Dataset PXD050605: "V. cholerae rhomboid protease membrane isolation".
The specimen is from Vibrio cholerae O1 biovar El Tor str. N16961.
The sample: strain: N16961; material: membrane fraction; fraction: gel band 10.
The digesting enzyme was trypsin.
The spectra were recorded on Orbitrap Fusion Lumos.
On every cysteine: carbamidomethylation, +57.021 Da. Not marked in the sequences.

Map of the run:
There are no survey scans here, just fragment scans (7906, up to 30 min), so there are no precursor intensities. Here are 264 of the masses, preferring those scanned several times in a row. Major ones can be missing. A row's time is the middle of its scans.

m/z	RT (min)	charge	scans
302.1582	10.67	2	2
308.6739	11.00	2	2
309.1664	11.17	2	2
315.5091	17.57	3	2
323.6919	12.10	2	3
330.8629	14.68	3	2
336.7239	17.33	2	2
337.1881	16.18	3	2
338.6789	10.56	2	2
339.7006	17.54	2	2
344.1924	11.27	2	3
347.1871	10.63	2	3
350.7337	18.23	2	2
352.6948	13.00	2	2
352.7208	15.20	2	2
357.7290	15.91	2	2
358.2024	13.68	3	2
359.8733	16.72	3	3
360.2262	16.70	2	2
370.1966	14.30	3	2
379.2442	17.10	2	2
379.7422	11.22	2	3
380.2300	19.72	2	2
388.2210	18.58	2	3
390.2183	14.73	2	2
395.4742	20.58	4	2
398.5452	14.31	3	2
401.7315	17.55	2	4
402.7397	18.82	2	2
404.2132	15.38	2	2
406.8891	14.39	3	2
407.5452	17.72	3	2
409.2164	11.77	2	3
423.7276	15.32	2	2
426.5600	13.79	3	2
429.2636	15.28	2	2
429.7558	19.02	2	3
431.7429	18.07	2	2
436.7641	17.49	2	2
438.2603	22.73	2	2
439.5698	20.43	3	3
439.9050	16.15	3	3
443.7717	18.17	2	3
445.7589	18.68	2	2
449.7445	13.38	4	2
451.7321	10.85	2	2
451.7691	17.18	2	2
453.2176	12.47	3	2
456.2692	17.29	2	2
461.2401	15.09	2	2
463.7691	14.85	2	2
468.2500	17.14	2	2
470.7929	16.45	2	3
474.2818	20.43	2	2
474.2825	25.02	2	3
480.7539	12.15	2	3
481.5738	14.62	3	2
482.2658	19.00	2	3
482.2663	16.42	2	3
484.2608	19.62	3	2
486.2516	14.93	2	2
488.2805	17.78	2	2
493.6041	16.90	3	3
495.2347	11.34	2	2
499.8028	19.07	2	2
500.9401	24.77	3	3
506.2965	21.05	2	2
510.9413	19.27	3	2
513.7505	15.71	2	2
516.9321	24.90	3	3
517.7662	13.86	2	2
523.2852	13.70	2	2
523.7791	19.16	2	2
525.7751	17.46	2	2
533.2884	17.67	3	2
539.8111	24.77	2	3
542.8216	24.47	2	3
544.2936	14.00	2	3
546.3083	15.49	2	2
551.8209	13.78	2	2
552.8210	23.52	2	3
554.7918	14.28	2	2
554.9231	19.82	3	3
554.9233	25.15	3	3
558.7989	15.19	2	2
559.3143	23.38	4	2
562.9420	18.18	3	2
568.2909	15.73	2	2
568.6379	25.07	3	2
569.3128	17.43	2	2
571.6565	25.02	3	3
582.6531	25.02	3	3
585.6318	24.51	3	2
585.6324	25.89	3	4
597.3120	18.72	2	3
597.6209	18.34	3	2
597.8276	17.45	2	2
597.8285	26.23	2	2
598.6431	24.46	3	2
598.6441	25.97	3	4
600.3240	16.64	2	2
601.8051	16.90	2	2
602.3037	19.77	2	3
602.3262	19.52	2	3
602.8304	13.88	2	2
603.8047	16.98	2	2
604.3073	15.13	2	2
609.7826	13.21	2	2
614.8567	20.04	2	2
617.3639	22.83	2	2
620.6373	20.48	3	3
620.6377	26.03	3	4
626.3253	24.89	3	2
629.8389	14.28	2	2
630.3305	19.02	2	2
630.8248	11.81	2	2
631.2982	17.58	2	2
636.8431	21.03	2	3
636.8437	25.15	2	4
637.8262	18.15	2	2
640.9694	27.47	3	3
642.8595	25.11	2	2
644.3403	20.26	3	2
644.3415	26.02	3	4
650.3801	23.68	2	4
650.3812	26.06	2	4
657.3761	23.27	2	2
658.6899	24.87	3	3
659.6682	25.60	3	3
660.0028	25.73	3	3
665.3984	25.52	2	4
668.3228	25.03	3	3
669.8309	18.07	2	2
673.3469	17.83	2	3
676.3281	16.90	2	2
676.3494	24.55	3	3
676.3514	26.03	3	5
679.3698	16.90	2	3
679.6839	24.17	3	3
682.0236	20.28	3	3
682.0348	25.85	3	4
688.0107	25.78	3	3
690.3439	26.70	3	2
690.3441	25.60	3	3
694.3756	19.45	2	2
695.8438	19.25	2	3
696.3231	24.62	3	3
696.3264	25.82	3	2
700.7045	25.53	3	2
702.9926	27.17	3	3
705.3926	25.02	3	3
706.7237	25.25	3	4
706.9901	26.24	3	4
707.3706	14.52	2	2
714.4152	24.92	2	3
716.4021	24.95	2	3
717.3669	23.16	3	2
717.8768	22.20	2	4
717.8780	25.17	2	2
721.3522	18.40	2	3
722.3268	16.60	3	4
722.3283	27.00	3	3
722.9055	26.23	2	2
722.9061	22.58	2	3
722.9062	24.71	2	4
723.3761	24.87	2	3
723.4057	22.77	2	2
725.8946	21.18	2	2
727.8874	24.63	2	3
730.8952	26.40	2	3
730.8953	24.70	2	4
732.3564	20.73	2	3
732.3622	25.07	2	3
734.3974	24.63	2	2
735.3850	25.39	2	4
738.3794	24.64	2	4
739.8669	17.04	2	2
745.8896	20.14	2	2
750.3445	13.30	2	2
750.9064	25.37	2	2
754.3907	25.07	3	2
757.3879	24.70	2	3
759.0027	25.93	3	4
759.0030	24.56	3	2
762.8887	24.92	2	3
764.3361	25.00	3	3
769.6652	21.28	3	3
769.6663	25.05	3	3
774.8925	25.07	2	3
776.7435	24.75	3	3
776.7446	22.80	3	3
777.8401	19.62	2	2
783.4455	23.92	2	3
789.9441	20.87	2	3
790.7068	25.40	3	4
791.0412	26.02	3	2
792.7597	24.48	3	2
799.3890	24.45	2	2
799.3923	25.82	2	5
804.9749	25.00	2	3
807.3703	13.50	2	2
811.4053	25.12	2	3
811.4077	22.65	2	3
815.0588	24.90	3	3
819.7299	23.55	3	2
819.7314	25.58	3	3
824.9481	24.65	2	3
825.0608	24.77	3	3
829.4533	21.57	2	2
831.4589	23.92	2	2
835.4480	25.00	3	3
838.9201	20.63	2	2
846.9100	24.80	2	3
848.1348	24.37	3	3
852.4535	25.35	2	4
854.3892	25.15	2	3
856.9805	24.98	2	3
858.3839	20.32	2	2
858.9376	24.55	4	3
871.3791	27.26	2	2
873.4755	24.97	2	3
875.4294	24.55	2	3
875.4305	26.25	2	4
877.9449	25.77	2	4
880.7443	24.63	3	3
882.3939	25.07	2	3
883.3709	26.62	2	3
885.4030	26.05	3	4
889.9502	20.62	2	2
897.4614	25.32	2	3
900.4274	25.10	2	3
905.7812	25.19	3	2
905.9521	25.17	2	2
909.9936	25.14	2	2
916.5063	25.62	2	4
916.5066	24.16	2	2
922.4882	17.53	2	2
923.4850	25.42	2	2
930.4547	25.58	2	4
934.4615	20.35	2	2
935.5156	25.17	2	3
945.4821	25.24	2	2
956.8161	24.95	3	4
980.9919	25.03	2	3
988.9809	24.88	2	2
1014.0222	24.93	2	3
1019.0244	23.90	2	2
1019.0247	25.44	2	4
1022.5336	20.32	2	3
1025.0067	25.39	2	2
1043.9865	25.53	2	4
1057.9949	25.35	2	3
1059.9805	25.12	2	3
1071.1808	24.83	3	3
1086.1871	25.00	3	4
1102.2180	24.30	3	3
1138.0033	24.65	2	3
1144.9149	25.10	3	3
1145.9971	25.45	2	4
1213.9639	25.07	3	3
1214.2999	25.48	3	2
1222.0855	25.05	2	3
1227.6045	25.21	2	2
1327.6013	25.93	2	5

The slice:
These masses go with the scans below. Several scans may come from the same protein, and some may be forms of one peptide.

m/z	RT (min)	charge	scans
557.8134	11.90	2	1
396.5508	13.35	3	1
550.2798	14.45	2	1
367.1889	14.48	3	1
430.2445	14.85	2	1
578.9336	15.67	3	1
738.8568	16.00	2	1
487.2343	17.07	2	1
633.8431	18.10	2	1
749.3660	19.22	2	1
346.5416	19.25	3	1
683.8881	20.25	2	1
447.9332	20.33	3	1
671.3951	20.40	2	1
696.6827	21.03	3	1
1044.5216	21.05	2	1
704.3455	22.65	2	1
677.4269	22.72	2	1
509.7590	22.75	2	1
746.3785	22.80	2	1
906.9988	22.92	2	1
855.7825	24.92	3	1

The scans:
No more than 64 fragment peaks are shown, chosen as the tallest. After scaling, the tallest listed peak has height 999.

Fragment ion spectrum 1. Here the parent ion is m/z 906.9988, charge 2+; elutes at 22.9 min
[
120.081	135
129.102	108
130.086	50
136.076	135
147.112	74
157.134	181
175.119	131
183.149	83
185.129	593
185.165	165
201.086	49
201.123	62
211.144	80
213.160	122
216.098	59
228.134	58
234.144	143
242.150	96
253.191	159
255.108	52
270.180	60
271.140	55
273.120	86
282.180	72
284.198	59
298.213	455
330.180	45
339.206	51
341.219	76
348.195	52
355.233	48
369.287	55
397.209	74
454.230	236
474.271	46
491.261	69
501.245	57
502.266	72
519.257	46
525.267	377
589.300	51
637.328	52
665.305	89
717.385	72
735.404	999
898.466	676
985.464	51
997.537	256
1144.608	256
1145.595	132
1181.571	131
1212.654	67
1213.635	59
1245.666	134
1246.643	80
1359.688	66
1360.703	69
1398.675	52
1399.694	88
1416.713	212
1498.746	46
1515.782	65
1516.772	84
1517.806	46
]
Identified fragments:
y1 +K 147.112
y2 +S 234.144
y3 +Y 397.209
y4 +G 454.230
y5 +A 525.267
y7 +PI 735.404
y8 +Y 898.466
y9 +V 997.537
y10 +F 1144.608
y11 +T 1245.666
y12 +N 1359.688
y13 +G 1416.713
y14 +V 1515.782
b2 +LA 185.129
b3 +I 298.213
y1-H2O 129.102
y1-NH3 130.086
y7-H2O 717.385
y13-NH3 1399.694
y14-NH3 1498.746
a2 157.134
PI-CO internal 183.149
IV-CO internal 185.165
PI internal 211.144
IV internal 213.160
NT internal 216.098
IAG internal 242.150
GNT-H2O internal 255.108
IVG internal 270.180
VGN internal 271.140
GNT internal 273.120
PIA internal 282.180
AIV internal 284.198
TFV-H2O internal 330.180
PIAG internal 339.206
AIVG internal 341.219
TFV internal 348.195
PIAGY internal 502.266
PIAGYS internal 589.300
Imm-F 120.081
Imm-Y 136.076
y12 isotope 1360.703
Plausible peptides:
  LAIVGNTFVYPIAGYSK (almost certain, 99%)
From: Probable D-methionine-binding lipoprotein MetQ (metQ, Q9KTJ7)

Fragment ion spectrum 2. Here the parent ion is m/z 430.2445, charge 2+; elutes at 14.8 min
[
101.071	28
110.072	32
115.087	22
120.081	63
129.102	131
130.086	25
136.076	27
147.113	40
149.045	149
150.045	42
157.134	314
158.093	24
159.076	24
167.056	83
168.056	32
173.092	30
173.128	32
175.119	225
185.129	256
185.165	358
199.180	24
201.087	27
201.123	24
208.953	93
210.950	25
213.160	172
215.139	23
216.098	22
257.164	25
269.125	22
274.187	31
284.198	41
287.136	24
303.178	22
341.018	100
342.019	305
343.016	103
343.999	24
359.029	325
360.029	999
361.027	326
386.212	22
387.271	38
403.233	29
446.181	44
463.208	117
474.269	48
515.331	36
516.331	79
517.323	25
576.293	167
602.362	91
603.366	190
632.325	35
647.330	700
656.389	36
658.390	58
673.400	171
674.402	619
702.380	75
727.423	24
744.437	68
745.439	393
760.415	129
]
Identified fragments:
y1 +R 175.119
y2 +Q 303.178
y3 +C 463.208
y4 +I 576.293
y5 +A 647.330
y6 +L 760.415
b2 +VL 213.160
b3 +A 284.198
y1-NH3 158.093
y3-NH3 446.181
a2 185.165
Imm-Q 101.071
Plausible peptides:
  VLAICQR (almost certain, 99%)
From: Serine hydroxymethyltransferase 1 (glyA1, Q9KTG1)
Probable second peptide in the scan: LAASQIVR (2+, m/z 429.26): b2 185.129, y2 274.187, y3 387.271, y4 515.331, y5 602.362, y6 673.400, y7 744.437

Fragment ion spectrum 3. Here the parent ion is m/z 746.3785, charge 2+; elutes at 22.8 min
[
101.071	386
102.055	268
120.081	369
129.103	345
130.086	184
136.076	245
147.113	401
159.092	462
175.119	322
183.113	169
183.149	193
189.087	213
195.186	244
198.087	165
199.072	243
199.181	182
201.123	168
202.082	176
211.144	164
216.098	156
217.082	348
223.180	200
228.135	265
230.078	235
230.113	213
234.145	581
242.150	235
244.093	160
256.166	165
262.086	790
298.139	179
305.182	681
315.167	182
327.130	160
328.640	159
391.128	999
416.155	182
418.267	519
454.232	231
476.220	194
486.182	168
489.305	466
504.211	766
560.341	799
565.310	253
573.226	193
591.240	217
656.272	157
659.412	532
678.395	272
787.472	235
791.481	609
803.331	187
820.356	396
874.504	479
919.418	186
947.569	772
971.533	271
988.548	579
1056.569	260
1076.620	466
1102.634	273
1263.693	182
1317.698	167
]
Identified fragments:
y1 +R 175.119
y5 565.310
y6 +I 678.395
y7 +I 791.481
y9 +GV 947.569
y10 +E 1076.620
b2 +ND 230.078
b3 +W 416.155
a2 202.082
Imm-E 102.055
Imm-Y 136.076
Imm-W 159.092
Plausible peptides:
  NDWEGVIIYGAVR (highly likely, 90%)
From: Putative 4-hydroxy-4-methyl-2-oxoglutarate aldolase (VC_2366, Q9KPK1)
Probable second peptide in the scan: M[+15.9949]NEISTQVSELNSQVAALASK (3+, m/z 746.04): y1 147.113, y2 234.145, b2 262.086, y3 305.182, b3 391.128, y4 418.267, y5 489.305, b4 504.211, y6 560.341, y7 659.412, y8 787.472, b7 820.356, y9 874.504, b8 919.418, y10 988.548, y13 1317.698

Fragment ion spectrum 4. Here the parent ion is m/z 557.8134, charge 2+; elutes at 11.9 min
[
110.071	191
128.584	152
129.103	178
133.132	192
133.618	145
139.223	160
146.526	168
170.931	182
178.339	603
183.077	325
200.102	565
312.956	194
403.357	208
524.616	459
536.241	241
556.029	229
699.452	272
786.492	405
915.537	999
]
Identified fragments:
y6 699.452
y7 +S 786.492
y8 +E 915.537
b2 +AQ 200.102
b2-NH3 183.077
Plausible peptides:
  AQESSVIKPR (highly likely, 90%)
From: Uncharacterized protein (VC_0017, Q9KVX1)

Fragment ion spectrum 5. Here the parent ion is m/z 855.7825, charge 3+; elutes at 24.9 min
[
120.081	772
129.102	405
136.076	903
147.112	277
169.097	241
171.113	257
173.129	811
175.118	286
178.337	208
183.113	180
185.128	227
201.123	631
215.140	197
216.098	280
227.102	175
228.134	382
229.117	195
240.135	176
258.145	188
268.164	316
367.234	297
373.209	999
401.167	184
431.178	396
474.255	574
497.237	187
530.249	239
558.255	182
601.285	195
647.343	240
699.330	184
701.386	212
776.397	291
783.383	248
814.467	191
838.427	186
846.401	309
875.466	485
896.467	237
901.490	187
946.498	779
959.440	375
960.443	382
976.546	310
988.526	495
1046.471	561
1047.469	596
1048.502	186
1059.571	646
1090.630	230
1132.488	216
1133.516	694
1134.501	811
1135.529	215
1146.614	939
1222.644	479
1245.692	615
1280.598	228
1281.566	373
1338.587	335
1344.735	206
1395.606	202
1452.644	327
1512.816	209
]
Identified fragments:
y1 +K 147.112
y3 +PE 373.209
y4 +T 474.255
y6 +NL 701.386
y7 +I 814.467
y8 +S 901.490
y9 +S 988.526
y10 +A 1059.571
y11 +Y 1222.644
b2 +SL 201.123
b4 +DD 431.178
b5 +V 530.249
b6 +A 601.285
y1-H2O 129.102
y2-H2O 258.145
y4-NH3 2+ 229.117
b2-H2O 183.113
b8-H2O 783.383
b9-H2O 896.467
a2 173.129
DDVA internal 401.167
Imm-Y 136.076
Plausible peptides:
  SLDDVALSIINTTYASSINLTPEK (almost certain, 99%)
From: Probable D-methionine-binding lipoprotein MetQ (metQ, Q9KTJ7)

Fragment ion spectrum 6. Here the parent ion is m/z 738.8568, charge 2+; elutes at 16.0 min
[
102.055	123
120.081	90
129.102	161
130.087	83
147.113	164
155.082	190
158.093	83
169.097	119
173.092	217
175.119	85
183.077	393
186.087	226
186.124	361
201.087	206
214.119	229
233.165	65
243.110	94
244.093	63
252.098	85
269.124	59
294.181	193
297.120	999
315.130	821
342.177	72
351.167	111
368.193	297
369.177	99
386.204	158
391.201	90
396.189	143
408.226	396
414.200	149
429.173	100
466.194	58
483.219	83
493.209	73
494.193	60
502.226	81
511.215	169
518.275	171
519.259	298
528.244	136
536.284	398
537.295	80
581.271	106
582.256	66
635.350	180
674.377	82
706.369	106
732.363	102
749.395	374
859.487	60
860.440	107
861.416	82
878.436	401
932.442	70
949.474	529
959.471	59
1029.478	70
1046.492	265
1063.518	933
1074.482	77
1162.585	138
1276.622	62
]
Identified fragments:
y1 +K 147.113
y2 +F 294.181
y3 +N 408.226
y4 +Q 536.284
y5 +V 635.350
y6 +N 749.395
y7 +E 878.436
y8 +A 949.474
y9 +N 1063.518
y10 +V 1162.585
y11 +N 1276.622
b2 +EA 201.087
b3 +N 315.130
b4 +V 414.200
b5 +N 528.244
y1-H2O 129.102
y1-NH3 130.087
y3-NH3 391.201
y4-H2O 518.275
y4-NH3 519.259
y6-NH3 732.363
y7-NH3 861.416
y8-NH3 932.442
y9-NH3 1046.492
b2-H2O 183.077
b3-H2O 297.120
b4-H2O 396.189
b5-NH3 511.215
b6-H2O 581.271
b6-NH3 582.256
a1 102.055
a2 173.092
a4 386.204
AN-CO internal 158.093
AN internal 186.087
NV-CO internal 186.124
NV internal 214.119
QN internal 243.110
EN internal 244.093
NVQ internal 342.177
NAEN internal 429.173
Imm-F 120.081
Plausible peptides:
  EANVNAENVQNFK (almost certain, 99%)
From: Probable D-methionine-binding lipoprotein MetQ (metQ, Q9KTJ7)

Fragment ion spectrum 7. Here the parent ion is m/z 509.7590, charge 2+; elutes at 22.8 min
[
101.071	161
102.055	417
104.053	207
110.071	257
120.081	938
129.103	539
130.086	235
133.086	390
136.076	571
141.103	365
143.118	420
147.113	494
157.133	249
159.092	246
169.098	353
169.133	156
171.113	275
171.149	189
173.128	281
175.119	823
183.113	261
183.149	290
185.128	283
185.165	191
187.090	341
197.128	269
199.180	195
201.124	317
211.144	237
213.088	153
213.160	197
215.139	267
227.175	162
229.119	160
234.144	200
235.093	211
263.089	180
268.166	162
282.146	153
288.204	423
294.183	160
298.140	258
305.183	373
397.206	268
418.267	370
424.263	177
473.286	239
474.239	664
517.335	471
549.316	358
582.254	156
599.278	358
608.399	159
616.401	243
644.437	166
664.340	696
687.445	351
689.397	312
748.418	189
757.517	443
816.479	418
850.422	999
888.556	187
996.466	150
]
Identified fragments:
y1 +R 175.119
y4 +LFN 549.316
y5 +D 664.340
y6 +W 850.422
y7 2+ +P 474.239
b2 +AP 169.098
a2 141.103
Imm-F 120.081
Imm-W 159.092
Plausible peptides:
  APWDLFNR (almost certain, 99%)
From: Chaperone protein HtpG (htpG, P22359)
Probable second peptide in the scan: ADQVNALEAVVIASK (3+, m/z 509.95): y1 147.113, y2 234.144, y3 305.183, y4 418.267, y5 517.335, b6 599.278, y6 616.401, y7 687.445, y8 816.479

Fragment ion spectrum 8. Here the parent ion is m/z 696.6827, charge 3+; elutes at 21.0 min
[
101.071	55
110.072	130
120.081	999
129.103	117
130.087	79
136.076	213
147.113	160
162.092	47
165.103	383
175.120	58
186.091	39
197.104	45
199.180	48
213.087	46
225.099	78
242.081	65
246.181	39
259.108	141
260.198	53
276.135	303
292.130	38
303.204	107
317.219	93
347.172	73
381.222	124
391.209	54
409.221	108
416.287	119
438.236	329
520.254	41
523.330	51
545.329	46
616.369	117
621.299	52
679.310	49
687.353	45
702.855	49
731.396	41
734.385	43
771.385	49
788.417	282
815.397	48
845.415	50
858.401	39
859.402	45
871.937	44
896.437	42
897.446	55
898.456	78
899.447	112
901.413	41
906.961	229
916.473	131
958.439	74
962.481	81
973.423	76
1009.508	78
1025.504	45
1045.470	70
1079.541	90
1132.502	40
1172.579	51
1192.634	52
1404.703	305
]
Identified fragments:
y1 +K 147.113
y2 +V 246.181
y3 +G 303.204
y4 +L 416.287
y5 +E 545.329
y6 +A 616.369
y7 +D 731.396
y8 +G 788.417
y9 +Q 916.473
y10 +Y 1079.541
y11 +L 1192.634
y13 +PD 1404.703
y13 2+ 702.855
y14 2+ +H 771.385
y17 2+ +ALS 906.961
b2 +FQ 276.135
b3 +A 347.172
b7 2+ 391.209
b8 +D 896.437
b9 +L 1009.508
b10 +Y 1172.579
y1-H2O 129.103
y1-NH3 130.087
y9-H2O 898.456
y9-NH3 899.447
b2-NH3 259.108
SH-CO internal 197.104
PD internal 213.087
SH internal 225.099
YQ internal 292.130
ALSH internal 409.221
Imm-Q 101.071
Imm-H 110.072
Imm-F 120.081
Imm-Y 136.076
Plausible peptides:
  FQALSHPDLYQGDAELGVK (almost certain, 99%)
From: Chaperone protein HtpG (htpG, P22359)

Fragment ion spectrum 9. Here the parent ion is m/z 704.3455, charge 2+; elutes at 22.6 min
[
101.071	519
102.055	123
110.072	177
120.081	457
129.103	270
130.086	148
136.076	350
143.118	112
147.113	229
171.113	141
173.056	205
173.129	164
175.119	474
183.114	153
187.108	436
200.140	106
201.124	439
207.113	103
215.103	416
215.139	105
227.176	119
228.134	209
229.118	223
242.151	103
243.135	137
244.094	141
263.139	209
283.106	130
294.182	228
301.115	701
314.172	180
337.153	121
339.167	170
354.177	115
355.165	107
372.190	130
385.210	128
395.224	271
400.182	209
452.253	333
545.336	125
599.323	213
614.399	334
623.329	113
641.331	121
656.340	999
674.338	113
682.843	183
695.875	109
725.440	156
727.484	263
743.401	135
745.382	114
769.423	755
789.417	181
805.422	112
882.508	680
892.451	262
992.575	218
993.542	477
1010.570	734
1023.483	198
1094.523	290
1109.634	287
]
Identified fragments:
y1 +K 147.113
y5 545.336
y7 +EM 805.422
y8 +S 892.451
y9 +M 1023.483
y10 +A 1094.523
b2 +DV 215.103
b3 +V 314.172
b4 +A 385.210
y1-H2O 129.103
y1-NH3 130.086
a2 187.108
Imm-E 102.055
Plausible peptides:
  DVVAMSEMDLGIK (almost certain, 99%)
From: Putative 4-hydroxy-4-methyl-2-oxoglutarate aldolase (VC_2366, Q9KPK1)

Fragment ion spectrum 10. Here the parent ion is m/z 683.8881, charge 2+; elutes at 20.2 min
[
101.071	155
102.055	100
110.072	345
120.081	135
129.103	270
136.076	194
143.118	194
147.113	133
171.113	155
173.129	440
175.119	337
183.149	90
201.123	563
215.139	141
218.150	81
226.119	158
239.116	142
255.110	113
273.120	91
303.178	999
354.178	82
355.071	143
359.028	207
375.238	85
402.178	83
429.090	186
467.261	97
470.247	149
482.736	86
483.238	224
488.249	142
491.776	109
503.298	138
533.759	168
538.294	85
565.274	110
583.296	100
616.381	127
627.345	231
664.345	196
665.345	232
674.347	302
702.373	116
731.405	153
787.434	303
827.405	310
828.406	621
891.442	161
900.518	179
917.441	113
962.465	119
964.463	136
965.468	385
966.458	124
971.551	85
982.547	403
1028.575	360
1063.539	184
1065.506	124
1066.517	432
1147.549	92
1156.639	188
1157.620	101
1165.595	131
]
Identified fragments:
y1 +R 175.119
y4 +SPE 488.249
y6 +SV 674.347
y7 +L 787.434
y8 +I 900.518
y9 +A 971.551
y10 +G 1028.575
y11 +Q 1156.639
y12 2+ +P 627.345
b5 467.261
a2 183.149
Imm-Q 101.071
Imm-E 102.055
Plausible peptides:
  LPQGAILSVSPER (almost certain, 99%)
From: aminodeoxychorismate synthase (VC_1303, Q9KSF3)

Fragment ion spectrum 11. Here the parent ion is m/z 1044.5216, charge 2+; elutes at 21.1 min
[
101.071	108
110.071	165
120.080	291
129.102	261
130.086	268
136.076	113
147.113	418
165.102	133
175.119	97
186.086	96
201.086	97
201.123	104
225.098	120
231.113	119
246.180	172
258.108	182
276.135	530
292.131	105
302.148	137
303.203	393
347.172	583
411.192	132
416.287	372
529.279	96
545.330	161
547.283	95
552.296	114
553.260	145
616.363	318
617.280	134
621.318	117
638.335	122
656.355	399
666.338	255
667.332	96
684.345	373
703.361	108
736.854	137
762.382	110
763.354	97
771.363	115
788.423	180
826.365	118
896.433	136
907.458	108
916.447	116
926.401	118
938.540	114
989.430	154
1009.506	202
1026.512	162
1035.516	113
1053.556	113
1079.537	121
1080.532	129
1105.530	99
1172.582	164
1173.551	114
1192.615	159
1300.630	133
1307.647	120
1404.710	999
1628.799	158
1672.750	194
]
The same neutral mass as scan 8, in a different charge state and at about the same time. The peaks in common include that scan's y3, y4, y5, y6, y8, y10, y11 and y13.
Identified fragments:
y1 +K 147.113
y2 +V 246.180
y3 +G 303.203
y4 +L 416.287
y5 +E 545.330
y6 +A 616.363
y8 +GD 788.423
y10 +YQ 1079.537
y11 +L 1192.615
y12 +D 1307.647
y13 +P 1404.710
y15 +SH 1628.799
b2 +FQ 276.135
b3 +A 347.172
b5 +LS 547.283
b6 +H 684.345
b8 +PD 896.433
b9 +L 1009.506
b10 +Y 1172.582
b11 +Q 1300.630
b13 2+ +GD 736.854
b15 +AE 1672.750
y1-H2O 129.102
y1-NH3 130.086
y14-H2O 2+ 762.382
b5-H2O 529.279
b6-H2O 666.338
b6-NH3 667.332
b14-H2O 2+ 763.354
a6 656.355
p-H2O 2+ 1035.516
QG internal 186.086
AE internal 201.086
LS internal 201.123
SH internal 225.098
YQ internal 292.131
Imm-Q 101.071
Imm-H 110.071
Imm-F 120.080
Imm-Y 136.076
y10 isotope 1080.532
Plausible peptides:
  FQALSHPDLYQGDAELGVK (almost certain, 99%)
From: Chaperone protein HtpG (htpG, P22359)

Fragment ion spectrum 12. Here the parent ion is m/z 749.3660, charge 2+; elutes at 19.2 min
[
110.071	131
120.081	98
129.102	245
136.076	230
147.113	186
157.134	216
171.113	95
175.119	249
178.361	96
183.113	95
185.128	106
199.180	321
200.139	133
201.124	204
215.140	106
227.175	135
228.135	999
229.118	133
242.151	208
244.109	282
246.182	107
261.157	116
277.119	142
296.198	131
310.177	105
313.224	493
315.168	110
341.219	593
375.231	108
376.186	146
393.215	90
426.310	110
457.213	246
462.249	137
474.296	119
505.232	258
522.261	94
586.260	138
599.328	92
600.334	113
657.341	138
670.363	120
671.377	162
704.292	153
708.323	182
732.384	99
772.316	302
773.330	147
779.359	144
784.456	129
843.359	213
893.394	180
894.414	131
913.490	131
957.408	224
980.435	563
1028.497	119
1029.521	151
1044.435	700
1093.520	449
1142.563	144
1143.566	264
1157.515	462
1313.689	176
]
Identified fragments:
y1 +K 147.113
y2 +Y 310.177
y3 +M[+15.9949] 457.213
y4 +E 586.260
y6 +GE 772.316
y7 +A 843.359
y8 +N 957.408
y9 +S 1044.435
y10 +L 1157.515
b3 +GGL 228.135
b4 +I 341.219
y1-H2O 129.102
y3-CH4SO 393.215
y4-CH4SO 522.261
y6-CH4SO 708.323
y7-CH4SO 779.359
y9-CH4SO 980.435
y10-CH4SO 1093.520
a3 200.139
a4 313.224
LSN internal 315.168
Imm-Y 136.076
Plausible peptides:
  GGLILSNAGEEM[+15.9949]YK (almost certain, 99%)
From: Serine hydroxymethyltransferase 1 (glyA1, Q9KTG1)

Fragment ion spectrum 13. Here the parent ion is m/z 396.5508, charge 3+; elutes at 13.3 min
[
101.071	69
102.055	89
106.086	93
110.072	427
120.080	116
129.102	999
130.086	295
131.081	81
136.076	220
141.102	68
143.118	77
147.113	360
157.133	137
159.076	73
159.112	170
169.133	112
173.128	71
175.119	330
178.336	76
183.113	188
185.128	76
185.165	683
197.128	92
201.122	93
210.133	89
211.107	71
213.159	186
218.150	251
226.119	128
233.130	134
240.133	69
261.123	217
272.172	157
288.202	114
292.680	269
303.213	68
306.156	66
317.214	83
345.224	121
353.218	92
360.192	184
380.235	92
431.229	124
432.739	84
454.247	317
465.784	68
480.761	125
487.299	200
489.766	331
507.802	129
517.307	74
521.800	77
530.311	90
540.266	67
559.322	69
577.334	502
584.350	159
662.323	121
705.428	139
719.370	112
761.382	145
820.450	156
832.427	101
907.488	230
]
Identified fragments:
y1 +R 175.119
y2 +K 303.213
y4 +DV 517.307
y6 +SD 719.370
y6 2+ 360.192
y8 2+ +QL 480.761
b2-NH3 211.107
Imm-Q 101.071
Plausible peptides:
  LNQLSDDVKR (highly likely, 90%)
From: Probable chromosome-partitioning protein ParB (parB, Q9KNG7)

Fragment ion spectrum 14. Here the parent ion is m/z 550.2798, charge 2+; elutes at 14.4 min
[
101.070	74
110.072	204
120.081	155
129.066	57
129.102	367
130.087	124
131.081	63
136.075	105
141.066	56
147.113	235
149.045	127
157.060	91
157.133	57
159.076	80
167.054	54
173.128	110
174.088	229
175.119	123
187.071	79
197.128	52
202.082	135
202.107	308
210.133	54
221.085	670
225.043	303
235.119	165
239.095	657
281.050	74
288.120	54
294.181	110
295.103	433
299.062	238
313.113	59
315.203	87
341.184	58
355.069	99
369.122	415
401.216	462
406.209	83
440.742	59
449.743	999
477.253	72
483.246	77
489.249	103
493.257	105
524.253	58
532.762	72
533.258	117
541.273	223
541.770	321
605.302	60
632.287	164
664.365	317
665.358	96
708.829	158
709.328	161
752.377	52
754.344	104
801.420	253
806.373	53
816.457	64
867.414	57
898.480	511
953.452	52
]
Identified fragments:
y1 +K 147.113
y2 +F 294.181
y5 +LEQ 664.365
y6 +H 801.420
y6 2+ 401.216
y7 +P 898.480
y7 2+ 449.743
y8 2+ +S 493.257
b2 +NS 202.082
b7 806.373
b8 +F 953.452
y1-H2O 129.102
y1-NH3 130.087
y7-H2O 2+ 440.742
a2 174.088
p-H2O 2+ 541.273
p-NH3 2+ 541.770
PH internal 235.119
PHLEQ internal 605.302
PHLEQF internal 752.377
Imm-Q 101.070
Imm-H 110.072
Imm-F 120.081
Plausible peptides:
  NSPHLEQFK (almost certain, 99%)
From: Chaperone protein HtpG (htpG, P22359)

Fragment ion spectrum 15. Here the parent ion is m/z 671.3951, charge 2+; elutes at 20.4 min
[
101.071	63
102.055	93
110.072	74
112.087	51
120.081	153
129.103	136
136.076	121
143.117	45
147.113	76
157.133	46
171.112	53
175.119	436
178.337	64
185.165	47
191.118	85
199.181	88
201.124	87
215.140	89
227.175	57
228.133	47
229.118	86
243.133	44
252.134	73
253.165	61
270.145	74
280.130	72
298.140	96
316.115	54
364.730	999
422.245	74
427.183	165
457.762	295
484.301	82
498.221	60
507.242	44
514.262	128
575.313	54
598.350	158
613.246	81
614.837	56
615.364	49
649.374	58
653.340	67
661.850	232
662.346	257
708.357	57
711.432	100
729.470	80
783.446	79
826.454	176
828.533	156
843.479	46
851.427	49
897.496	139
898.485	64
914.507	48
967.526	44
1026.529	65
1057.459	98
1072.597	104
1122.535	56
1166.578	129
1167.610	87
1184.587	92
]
Identified fragments:
y1 +R 175.119
y7 729.470
y8 +V 828.533
y10 +ED 1072.597
b4 514.262
b7 +VGL 783.446
b2-NH3 253.165
Imm-E 102.055
Imm-R-NH3 112.087
Plausible peptides:
  LREDVGLLATVR (highly likely, 90%)
From: Probable D-methionine-binding lipoprotein MetQ (metQ, Q9KTJ7)

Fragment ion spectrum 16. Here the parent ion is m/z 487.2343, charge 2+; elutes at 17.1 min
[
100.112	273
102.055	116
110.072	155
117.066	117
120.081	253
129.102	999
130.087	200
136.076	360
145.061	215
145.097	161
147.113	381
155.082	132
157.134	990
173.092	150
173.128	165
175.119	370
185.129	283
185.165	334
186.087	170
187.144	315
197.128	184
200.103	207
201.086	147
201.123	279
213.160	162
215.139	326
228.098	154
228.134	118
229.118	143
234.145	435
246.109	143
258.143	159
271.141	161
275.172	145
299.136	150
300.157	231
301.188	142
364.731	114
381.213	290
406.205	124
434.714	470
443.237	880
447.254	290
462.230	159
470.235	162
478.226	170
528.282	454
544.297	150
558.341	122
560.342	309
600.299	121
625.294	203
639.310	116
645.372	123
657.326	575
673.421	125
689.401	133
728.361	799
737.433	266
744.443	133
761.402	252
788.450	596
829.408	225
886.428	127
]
Identified fragments:
y1 +K 147.113
y2 +S 234.145
y3 +F 381.213
y4 +F 528.282
y5 +E 657.326
y6 +A 728.361
y7 +T 829.408
y8 +G 886.428
b2 +SG 145.061
b3 +T 246.109
y1-H2O 129.102
y1-NH3 130.087
y5-H2O 639.310
y7-H2O 2+ 406.205
y8-H2O 2+ 434.714
b3-H2O 228.098
b4-H2O 299.136
a2 117.066
p-H2O 2+ 478.226
Imm-E 102.055
Imm-F 120.081
Plausible peptides:
  SGTAEFFSK (almost certain, 99%)
From: Chaperone protein HtpG (htpG, P22359)
Probable second peptide in the scan: AIDIITAQK (2+, m/z 486.79): b2 185.129, y2 275.172, b3 300.157, y4 447.254, y5 560.342, y6 673.421, y7 788.450

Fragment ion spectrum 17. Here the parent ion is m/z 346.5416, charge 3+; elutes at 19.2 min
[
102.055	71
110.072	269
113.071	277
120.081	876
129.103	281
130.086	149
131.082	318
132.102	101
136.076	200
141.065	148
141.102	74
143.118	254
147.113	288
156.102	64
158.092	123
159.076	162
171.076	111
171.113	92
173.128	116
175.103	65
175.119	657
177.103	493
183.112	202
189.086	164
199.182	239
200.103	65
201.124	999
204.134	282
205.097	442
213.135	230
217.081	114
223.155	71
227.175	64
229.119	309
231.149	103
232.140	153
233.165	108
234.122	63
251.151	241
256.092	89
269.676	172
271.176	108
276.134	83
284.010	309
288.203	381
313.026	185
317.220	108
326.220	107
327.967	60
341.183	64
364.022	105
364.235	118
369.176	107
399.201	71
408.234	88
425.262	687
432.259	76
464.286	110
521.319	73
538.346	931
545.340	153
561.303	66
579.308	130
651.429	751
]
Identified fragments:
y1 +R 175.119
y2 +L 288.203
y3 +H 425.262
y3 2+ 213.135
y4 +L 538.346
y4 2+ 269.676
y5 +I 651.429
y5 2+ 326.220
b2 +GT 159.076
b8 2+ 432.259
y1-NH3 158.092
y2-NH3 271.176
y3-NH3 408.234
y4-NH3 521.319
b2-H2O 141.065
b3-H2O 256.092
b4-H2O 369.176
a2 131.082
ILH internal 364.235
Imm-H 110.072
Plausible peptides:
  GTDIILHLR (almost certain, 99%)
From: Chaperone protein HtpG (htpG, P22359)

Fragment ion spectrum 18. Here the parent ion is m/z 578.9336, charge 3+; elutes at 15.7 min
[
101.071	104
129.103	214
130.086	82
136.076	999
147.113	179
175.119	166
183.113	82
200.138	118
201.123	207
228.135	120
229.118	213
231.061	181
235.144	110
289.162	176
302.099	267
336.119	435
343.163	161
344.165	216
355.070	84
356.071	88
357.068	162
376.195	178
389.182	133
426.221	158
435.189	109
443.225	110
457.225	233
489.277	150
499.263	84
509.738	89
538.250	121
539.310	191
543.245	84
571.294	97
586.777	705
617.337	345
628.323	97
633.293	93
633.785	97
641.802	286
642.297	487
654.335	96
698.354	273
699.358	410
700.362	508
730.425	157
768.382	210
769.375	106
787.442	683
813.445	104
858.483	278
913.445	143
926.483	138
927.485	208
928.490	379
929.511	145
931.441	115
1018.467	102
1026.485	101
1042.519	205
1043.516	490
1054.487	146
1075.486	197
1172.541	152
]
Identified fragments:
y1 +R 175.119
y2 +N 289.162
y3 +H 426.221
y4 +L 539.310
y5 +D 654.335
y6 +N 768.382
y7 +Y 931.441
y8 +S 1018.467
y8 2+ 509.738
y9 +G 1075.486
y9 2+ 538.250
y10 +P 1172.541
y10 2+ 586.777
b3 +GDY 336.119
b4 +V 435.189
y7-H2O 913.445
y7-H2O 2+ 457.225
y11-H2O 2+ 641.802
b6-H2O 642.297
NDL internal 343.163
Imm-Q 101.071
Imm-Y 136.076
Plausible peptides:
  GDYVQPGSYNDLHNR (almost certain, 99%)
From: DUF3696 domain-containing protein (VC_A0200, Q9KMW6)

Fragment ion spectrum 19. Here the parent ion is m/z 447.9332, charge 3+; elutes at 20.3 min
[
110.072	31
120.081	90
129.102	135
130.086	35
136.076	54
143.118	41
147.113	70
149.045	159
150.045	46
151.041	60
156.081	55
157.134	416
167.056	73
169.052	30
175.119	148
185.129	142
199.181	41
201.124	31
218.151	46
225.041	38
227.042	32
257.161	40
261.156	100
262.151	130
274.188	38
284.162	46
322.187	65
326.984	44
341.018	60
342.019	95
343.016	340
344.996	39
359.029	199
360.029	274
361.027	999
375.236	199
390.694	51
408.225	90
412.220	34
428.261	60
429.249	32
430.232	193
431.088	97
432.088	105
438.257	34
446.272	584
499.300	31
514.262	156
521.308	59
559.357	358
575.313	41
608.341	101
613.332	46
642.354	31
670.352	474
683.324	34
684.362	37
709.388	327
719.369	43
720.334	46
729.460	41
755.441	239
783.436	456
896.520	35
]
Same neutral mass as scan 15, at another charge and at about the same time. The peaks in common include that scan's b4, b7, y1 and y7.
Identified fragments:
y1 +R 175.119
y2 +V 274.188
y3 +T 375.236
y4 +A 446.272
y5 +L 559.357
y7 +GL 729.460
b4 514.262
b5 +V 613.332
b6 +G 670.352
b7 +L 783.436
b8 +L 896.520
y2-NH3 257.161
y4-H2O 428.261
y4-NH3 429.249
a6 642.354
a7 755.441
Plausible peptides:
  LREDVGLLATVR (almost certain, 99%)
From: Probable D-methionine-binding lipoprotein MetQ (metQ, Q9KTJ7)
Probable second peptide in the scan: ALTSLFNK (2+, m/z 447.26): y1 147.113, b2 185.129, y2 261.156, y3 408.225, y4 521.308, y5 608.341, y6 709.388

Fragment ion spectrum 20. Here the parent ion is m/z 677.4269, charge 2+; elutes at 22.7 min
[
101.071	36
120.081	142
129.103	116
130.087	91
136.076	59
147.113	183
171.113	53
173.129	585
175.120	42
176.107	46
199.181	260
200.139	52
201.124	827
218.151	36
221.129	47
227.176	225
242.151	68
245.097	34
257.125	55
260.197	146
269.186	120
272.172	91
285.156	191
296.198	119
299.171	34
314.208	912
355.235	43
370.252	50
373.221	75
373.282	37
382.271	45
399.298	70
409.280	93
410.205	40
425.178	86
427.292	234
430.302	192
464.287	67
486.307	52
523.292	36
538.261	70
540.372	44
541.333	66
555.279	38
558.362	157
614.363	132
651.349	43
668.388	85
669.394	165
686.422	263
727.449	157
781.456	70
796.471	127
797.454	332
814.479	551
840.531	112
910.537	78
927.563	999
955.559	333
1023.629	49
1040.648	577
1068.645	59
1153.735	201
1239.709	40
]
Identified fragments:
y1 +K 147.113
y2 +L 260.197
y3 +L 373.282
y4 +G 430.302
y5 +Q 558.362
y6 +Q 686.422
y7 +Q 814.479
y8 +L 927.563
y8 2+ 464.287
y9 +L 1040.648
y10 +L 1153.735
b2 +SL 201.124
b3 +L 314.208
b4 +L 427.292
b5 +L 540.372
y1-H2O 129.103
y1-NH3 130.087
y5-NH3 541.333
y6-NH3 669.394
y7-NH3 797.454
y8-NH3 910.537
y9-NH3 1023.629
b3-H2O 296.198
b4-H2O 409.280
a2 173.129
a4 399.298
LL-CO internal 199.181
LL internal 227.176
LQ internal 242.151
QQ internal 257.125
QGL internal 299.171
LLQ internal 355.235
Imm-Q 101.071
Plausible peptides:
  SLLLLQQQGLLK (almost certain, 99%)
From: Probable D-methionine-binding lipoprotein MetQ (metQ, Q9KTJ7)
Probable second peptide in the scan: LGNIDLLQLTPR (2+, m/z 676.90): b2 171.113, y1 175.120, y2 272.172, b3 285.156, y3 373.221, y4 486.307, y5 614.363, y6 727.449, y7 840.531, y8 955.559, y9 1068.645, y11 1239.709

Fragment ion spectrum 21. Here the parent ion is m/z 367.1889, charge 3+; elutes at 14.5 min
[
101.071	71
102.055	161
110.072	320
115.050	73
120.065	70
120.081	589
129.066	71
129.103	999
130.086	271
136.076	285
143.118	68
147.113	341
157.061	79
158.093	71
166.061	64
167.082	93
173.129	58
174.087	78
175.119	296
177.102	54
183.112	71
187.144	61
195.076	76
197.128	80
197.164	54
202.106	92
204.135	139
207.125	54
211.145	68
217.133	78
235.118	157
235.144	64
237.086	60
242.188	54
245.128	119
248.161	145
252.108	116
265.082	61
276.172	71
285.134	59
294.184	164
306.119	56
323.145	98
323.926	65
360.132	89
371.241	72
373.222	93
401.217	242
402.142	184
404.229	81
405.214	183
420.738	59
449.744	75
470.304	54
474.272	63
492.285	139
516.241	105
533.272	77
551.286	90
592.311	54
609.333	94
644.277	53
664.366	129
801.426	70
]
Same neutral mass as scan 14, at another charge and at about the same time. Shared peaks include scan 14's y1, y2, y5, y6, y6 2+ and y7 2+.
Identified fragments:
y1 +K 147.113
y2 +F 294.184
y4 +EQ 551.286
y5 +L 664.366
y6 +H 801.426
y6 2+ 401.217
y7 2+ +P 449.744
y1-H2O 129.103
y1-NH3 130.086
y2-H2O 276.172
y3-H2O 404.229
y3-NH3 405.214
y4-H2O 533.272
a2 174.087
Imm-Q 101.071
Imm-E 102.055
Imm-H 110.072
Imm-F 120.081
Plausible peptides:
  NSPHLEQFK (almost certain, 99%)
From: Chaperone protein HtpG (htpG, P22359)

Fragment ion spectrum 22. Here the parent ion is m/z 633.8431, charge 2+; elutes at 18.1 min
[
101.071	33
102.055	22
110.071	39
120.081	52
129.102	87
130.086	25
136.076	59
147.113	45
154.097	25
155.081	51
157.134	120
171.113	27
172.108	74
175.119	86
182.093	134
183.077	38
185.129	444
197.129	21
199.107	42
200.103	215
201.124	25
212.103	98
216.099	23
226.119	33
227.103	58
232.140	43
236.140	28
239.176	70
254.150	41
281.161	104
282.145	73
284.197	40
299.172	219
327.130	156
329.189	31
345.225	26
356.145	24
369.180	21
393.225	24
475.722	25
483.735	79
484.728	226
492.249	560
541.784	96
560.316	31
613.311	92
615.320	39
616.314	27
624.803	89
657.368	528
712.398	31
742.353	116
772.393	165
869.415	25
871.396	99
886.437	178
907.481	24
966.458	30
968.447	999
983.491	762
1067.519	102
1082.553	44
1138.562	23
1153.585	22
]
Identified fragments:
y1 +R 175.119
y2 +G 232.140
y3 +L 345.225
y5 +TN 560.316
y6 +P 657.368
y6 2+ 329.189
y7 +D 772.393
y8 +N 886.437
y9 +P 983.491
y9 2+ 492.249
y10 +V 1082.553
y10 2+ 541.784
b2 +IA 185.129
b3 +V 284.197
y8-NH3 869.415
y9-NH3 966.458
y9-NH3 2+ 483.735
a2 157.134
AV internal 171.113
VP internal 197.129
PT internal 199.107
PN internal 212.103
TN internal 216.099
PND internal 327.130
Plausible peptides:
  IAVPNDPTNLGR (almost certain, 99%)
From: Probable D-methionine-binding lipoprotein MetQ (metQ, Q9KTJ7)
Probable second peptide in the scan: QAVPEEGYAFR (2+, m/z 633.81): b2 200.103, b3 299.172, y3 393.225, y5 613.311, y6 742.353, y7 871.396, y8 968.447, y9 1067.519

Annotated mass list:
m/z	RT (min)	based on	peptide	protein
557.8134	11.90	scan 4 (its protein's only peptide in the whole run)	AQESSVIKPR	Uncharacterized protein (Q9KVX1) (rests on one peptide)
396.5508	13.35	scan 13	LNQLSDDVKR	parB
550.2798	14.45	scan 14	NSPHLEQFK	htpG
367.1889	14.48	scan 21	NSPHLEQFK	htpG
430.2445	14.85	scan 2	VLAICQR	glyA1
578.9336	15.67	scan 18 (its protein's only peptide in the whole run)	GDYVQPGSYNDLHNR	DUF3696 domain-containing protein (Q9KMW6) (rests on one peptide)
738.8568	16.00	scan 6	EANVNAENVQNFK	metQ
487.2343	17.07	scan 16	SGTAEFFSK	htpG
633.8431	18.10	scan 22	IAVPNDPTNLGR	metQ
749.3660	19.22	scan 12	GGLILSNAGEEM[+15.9949]YK	glyA1
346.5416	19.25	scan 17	GTDIILHLR	htpG
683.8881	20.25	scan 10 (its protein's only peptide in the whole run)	LPQGAILSVSPER	aminodeoxychorismate synthase (Q9KSF3) (rests on one peptide)
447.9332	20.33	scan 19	LREDVGLLATVR	metQ
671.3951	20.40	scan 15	LREDVGLLATVR	metQ
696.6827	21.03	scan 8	FQALSHPDLYQGDAELGVK	htpG
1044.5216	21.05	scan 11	FQALSHPDLYQGDAELGVK	htpG
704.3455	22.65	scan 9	DVVAMSEMDLGIK	VC_2366
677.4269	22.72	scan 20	SLLLLQQQGLLK	metQ
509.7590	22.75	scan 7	APWDLFNR	htpG
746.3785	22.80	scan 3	NDWEGVIIYGAVR	VC_2366
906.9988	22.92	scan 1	LAIVGNTFVYPIAGYSK	metQ
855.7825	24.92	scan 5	SLDDVALSIINTTYASSINLTPEK	metQ

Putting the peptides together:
- Scans 1, 5, 6, 15, 19, 20 and 22: 6 peptides of Probable D-methionine-binding lipoprotein MetQ (metQ, Q9KTJ7). These scans cover residues 103-119, 133-168, 190-213 and 233-245 of its 269 residues.
- Scans 2 and 12: 2 peptides of Serine hydroxymethyltransferase 1 (glyA1, Q9KTG1). These scans cover residues 236-249 and 405-411 of its 416 residues.
- Scans 3 and 9: 2 peptides of Putative 4-hydroxy-4-methyl-2-oxoglutarate aldolase (VC_2366, Q9KPK1). These scans cover residues 85-110 of its 161 residues.
- Scans 7, 8, 11, 14, 16, 17 and 21: 5 peptides of Chaperone protein HtpG (htpG, P22359). These scans cover residues 53-71, 105-113, 178-186, 292-299 and 451-459 of its 635 residues.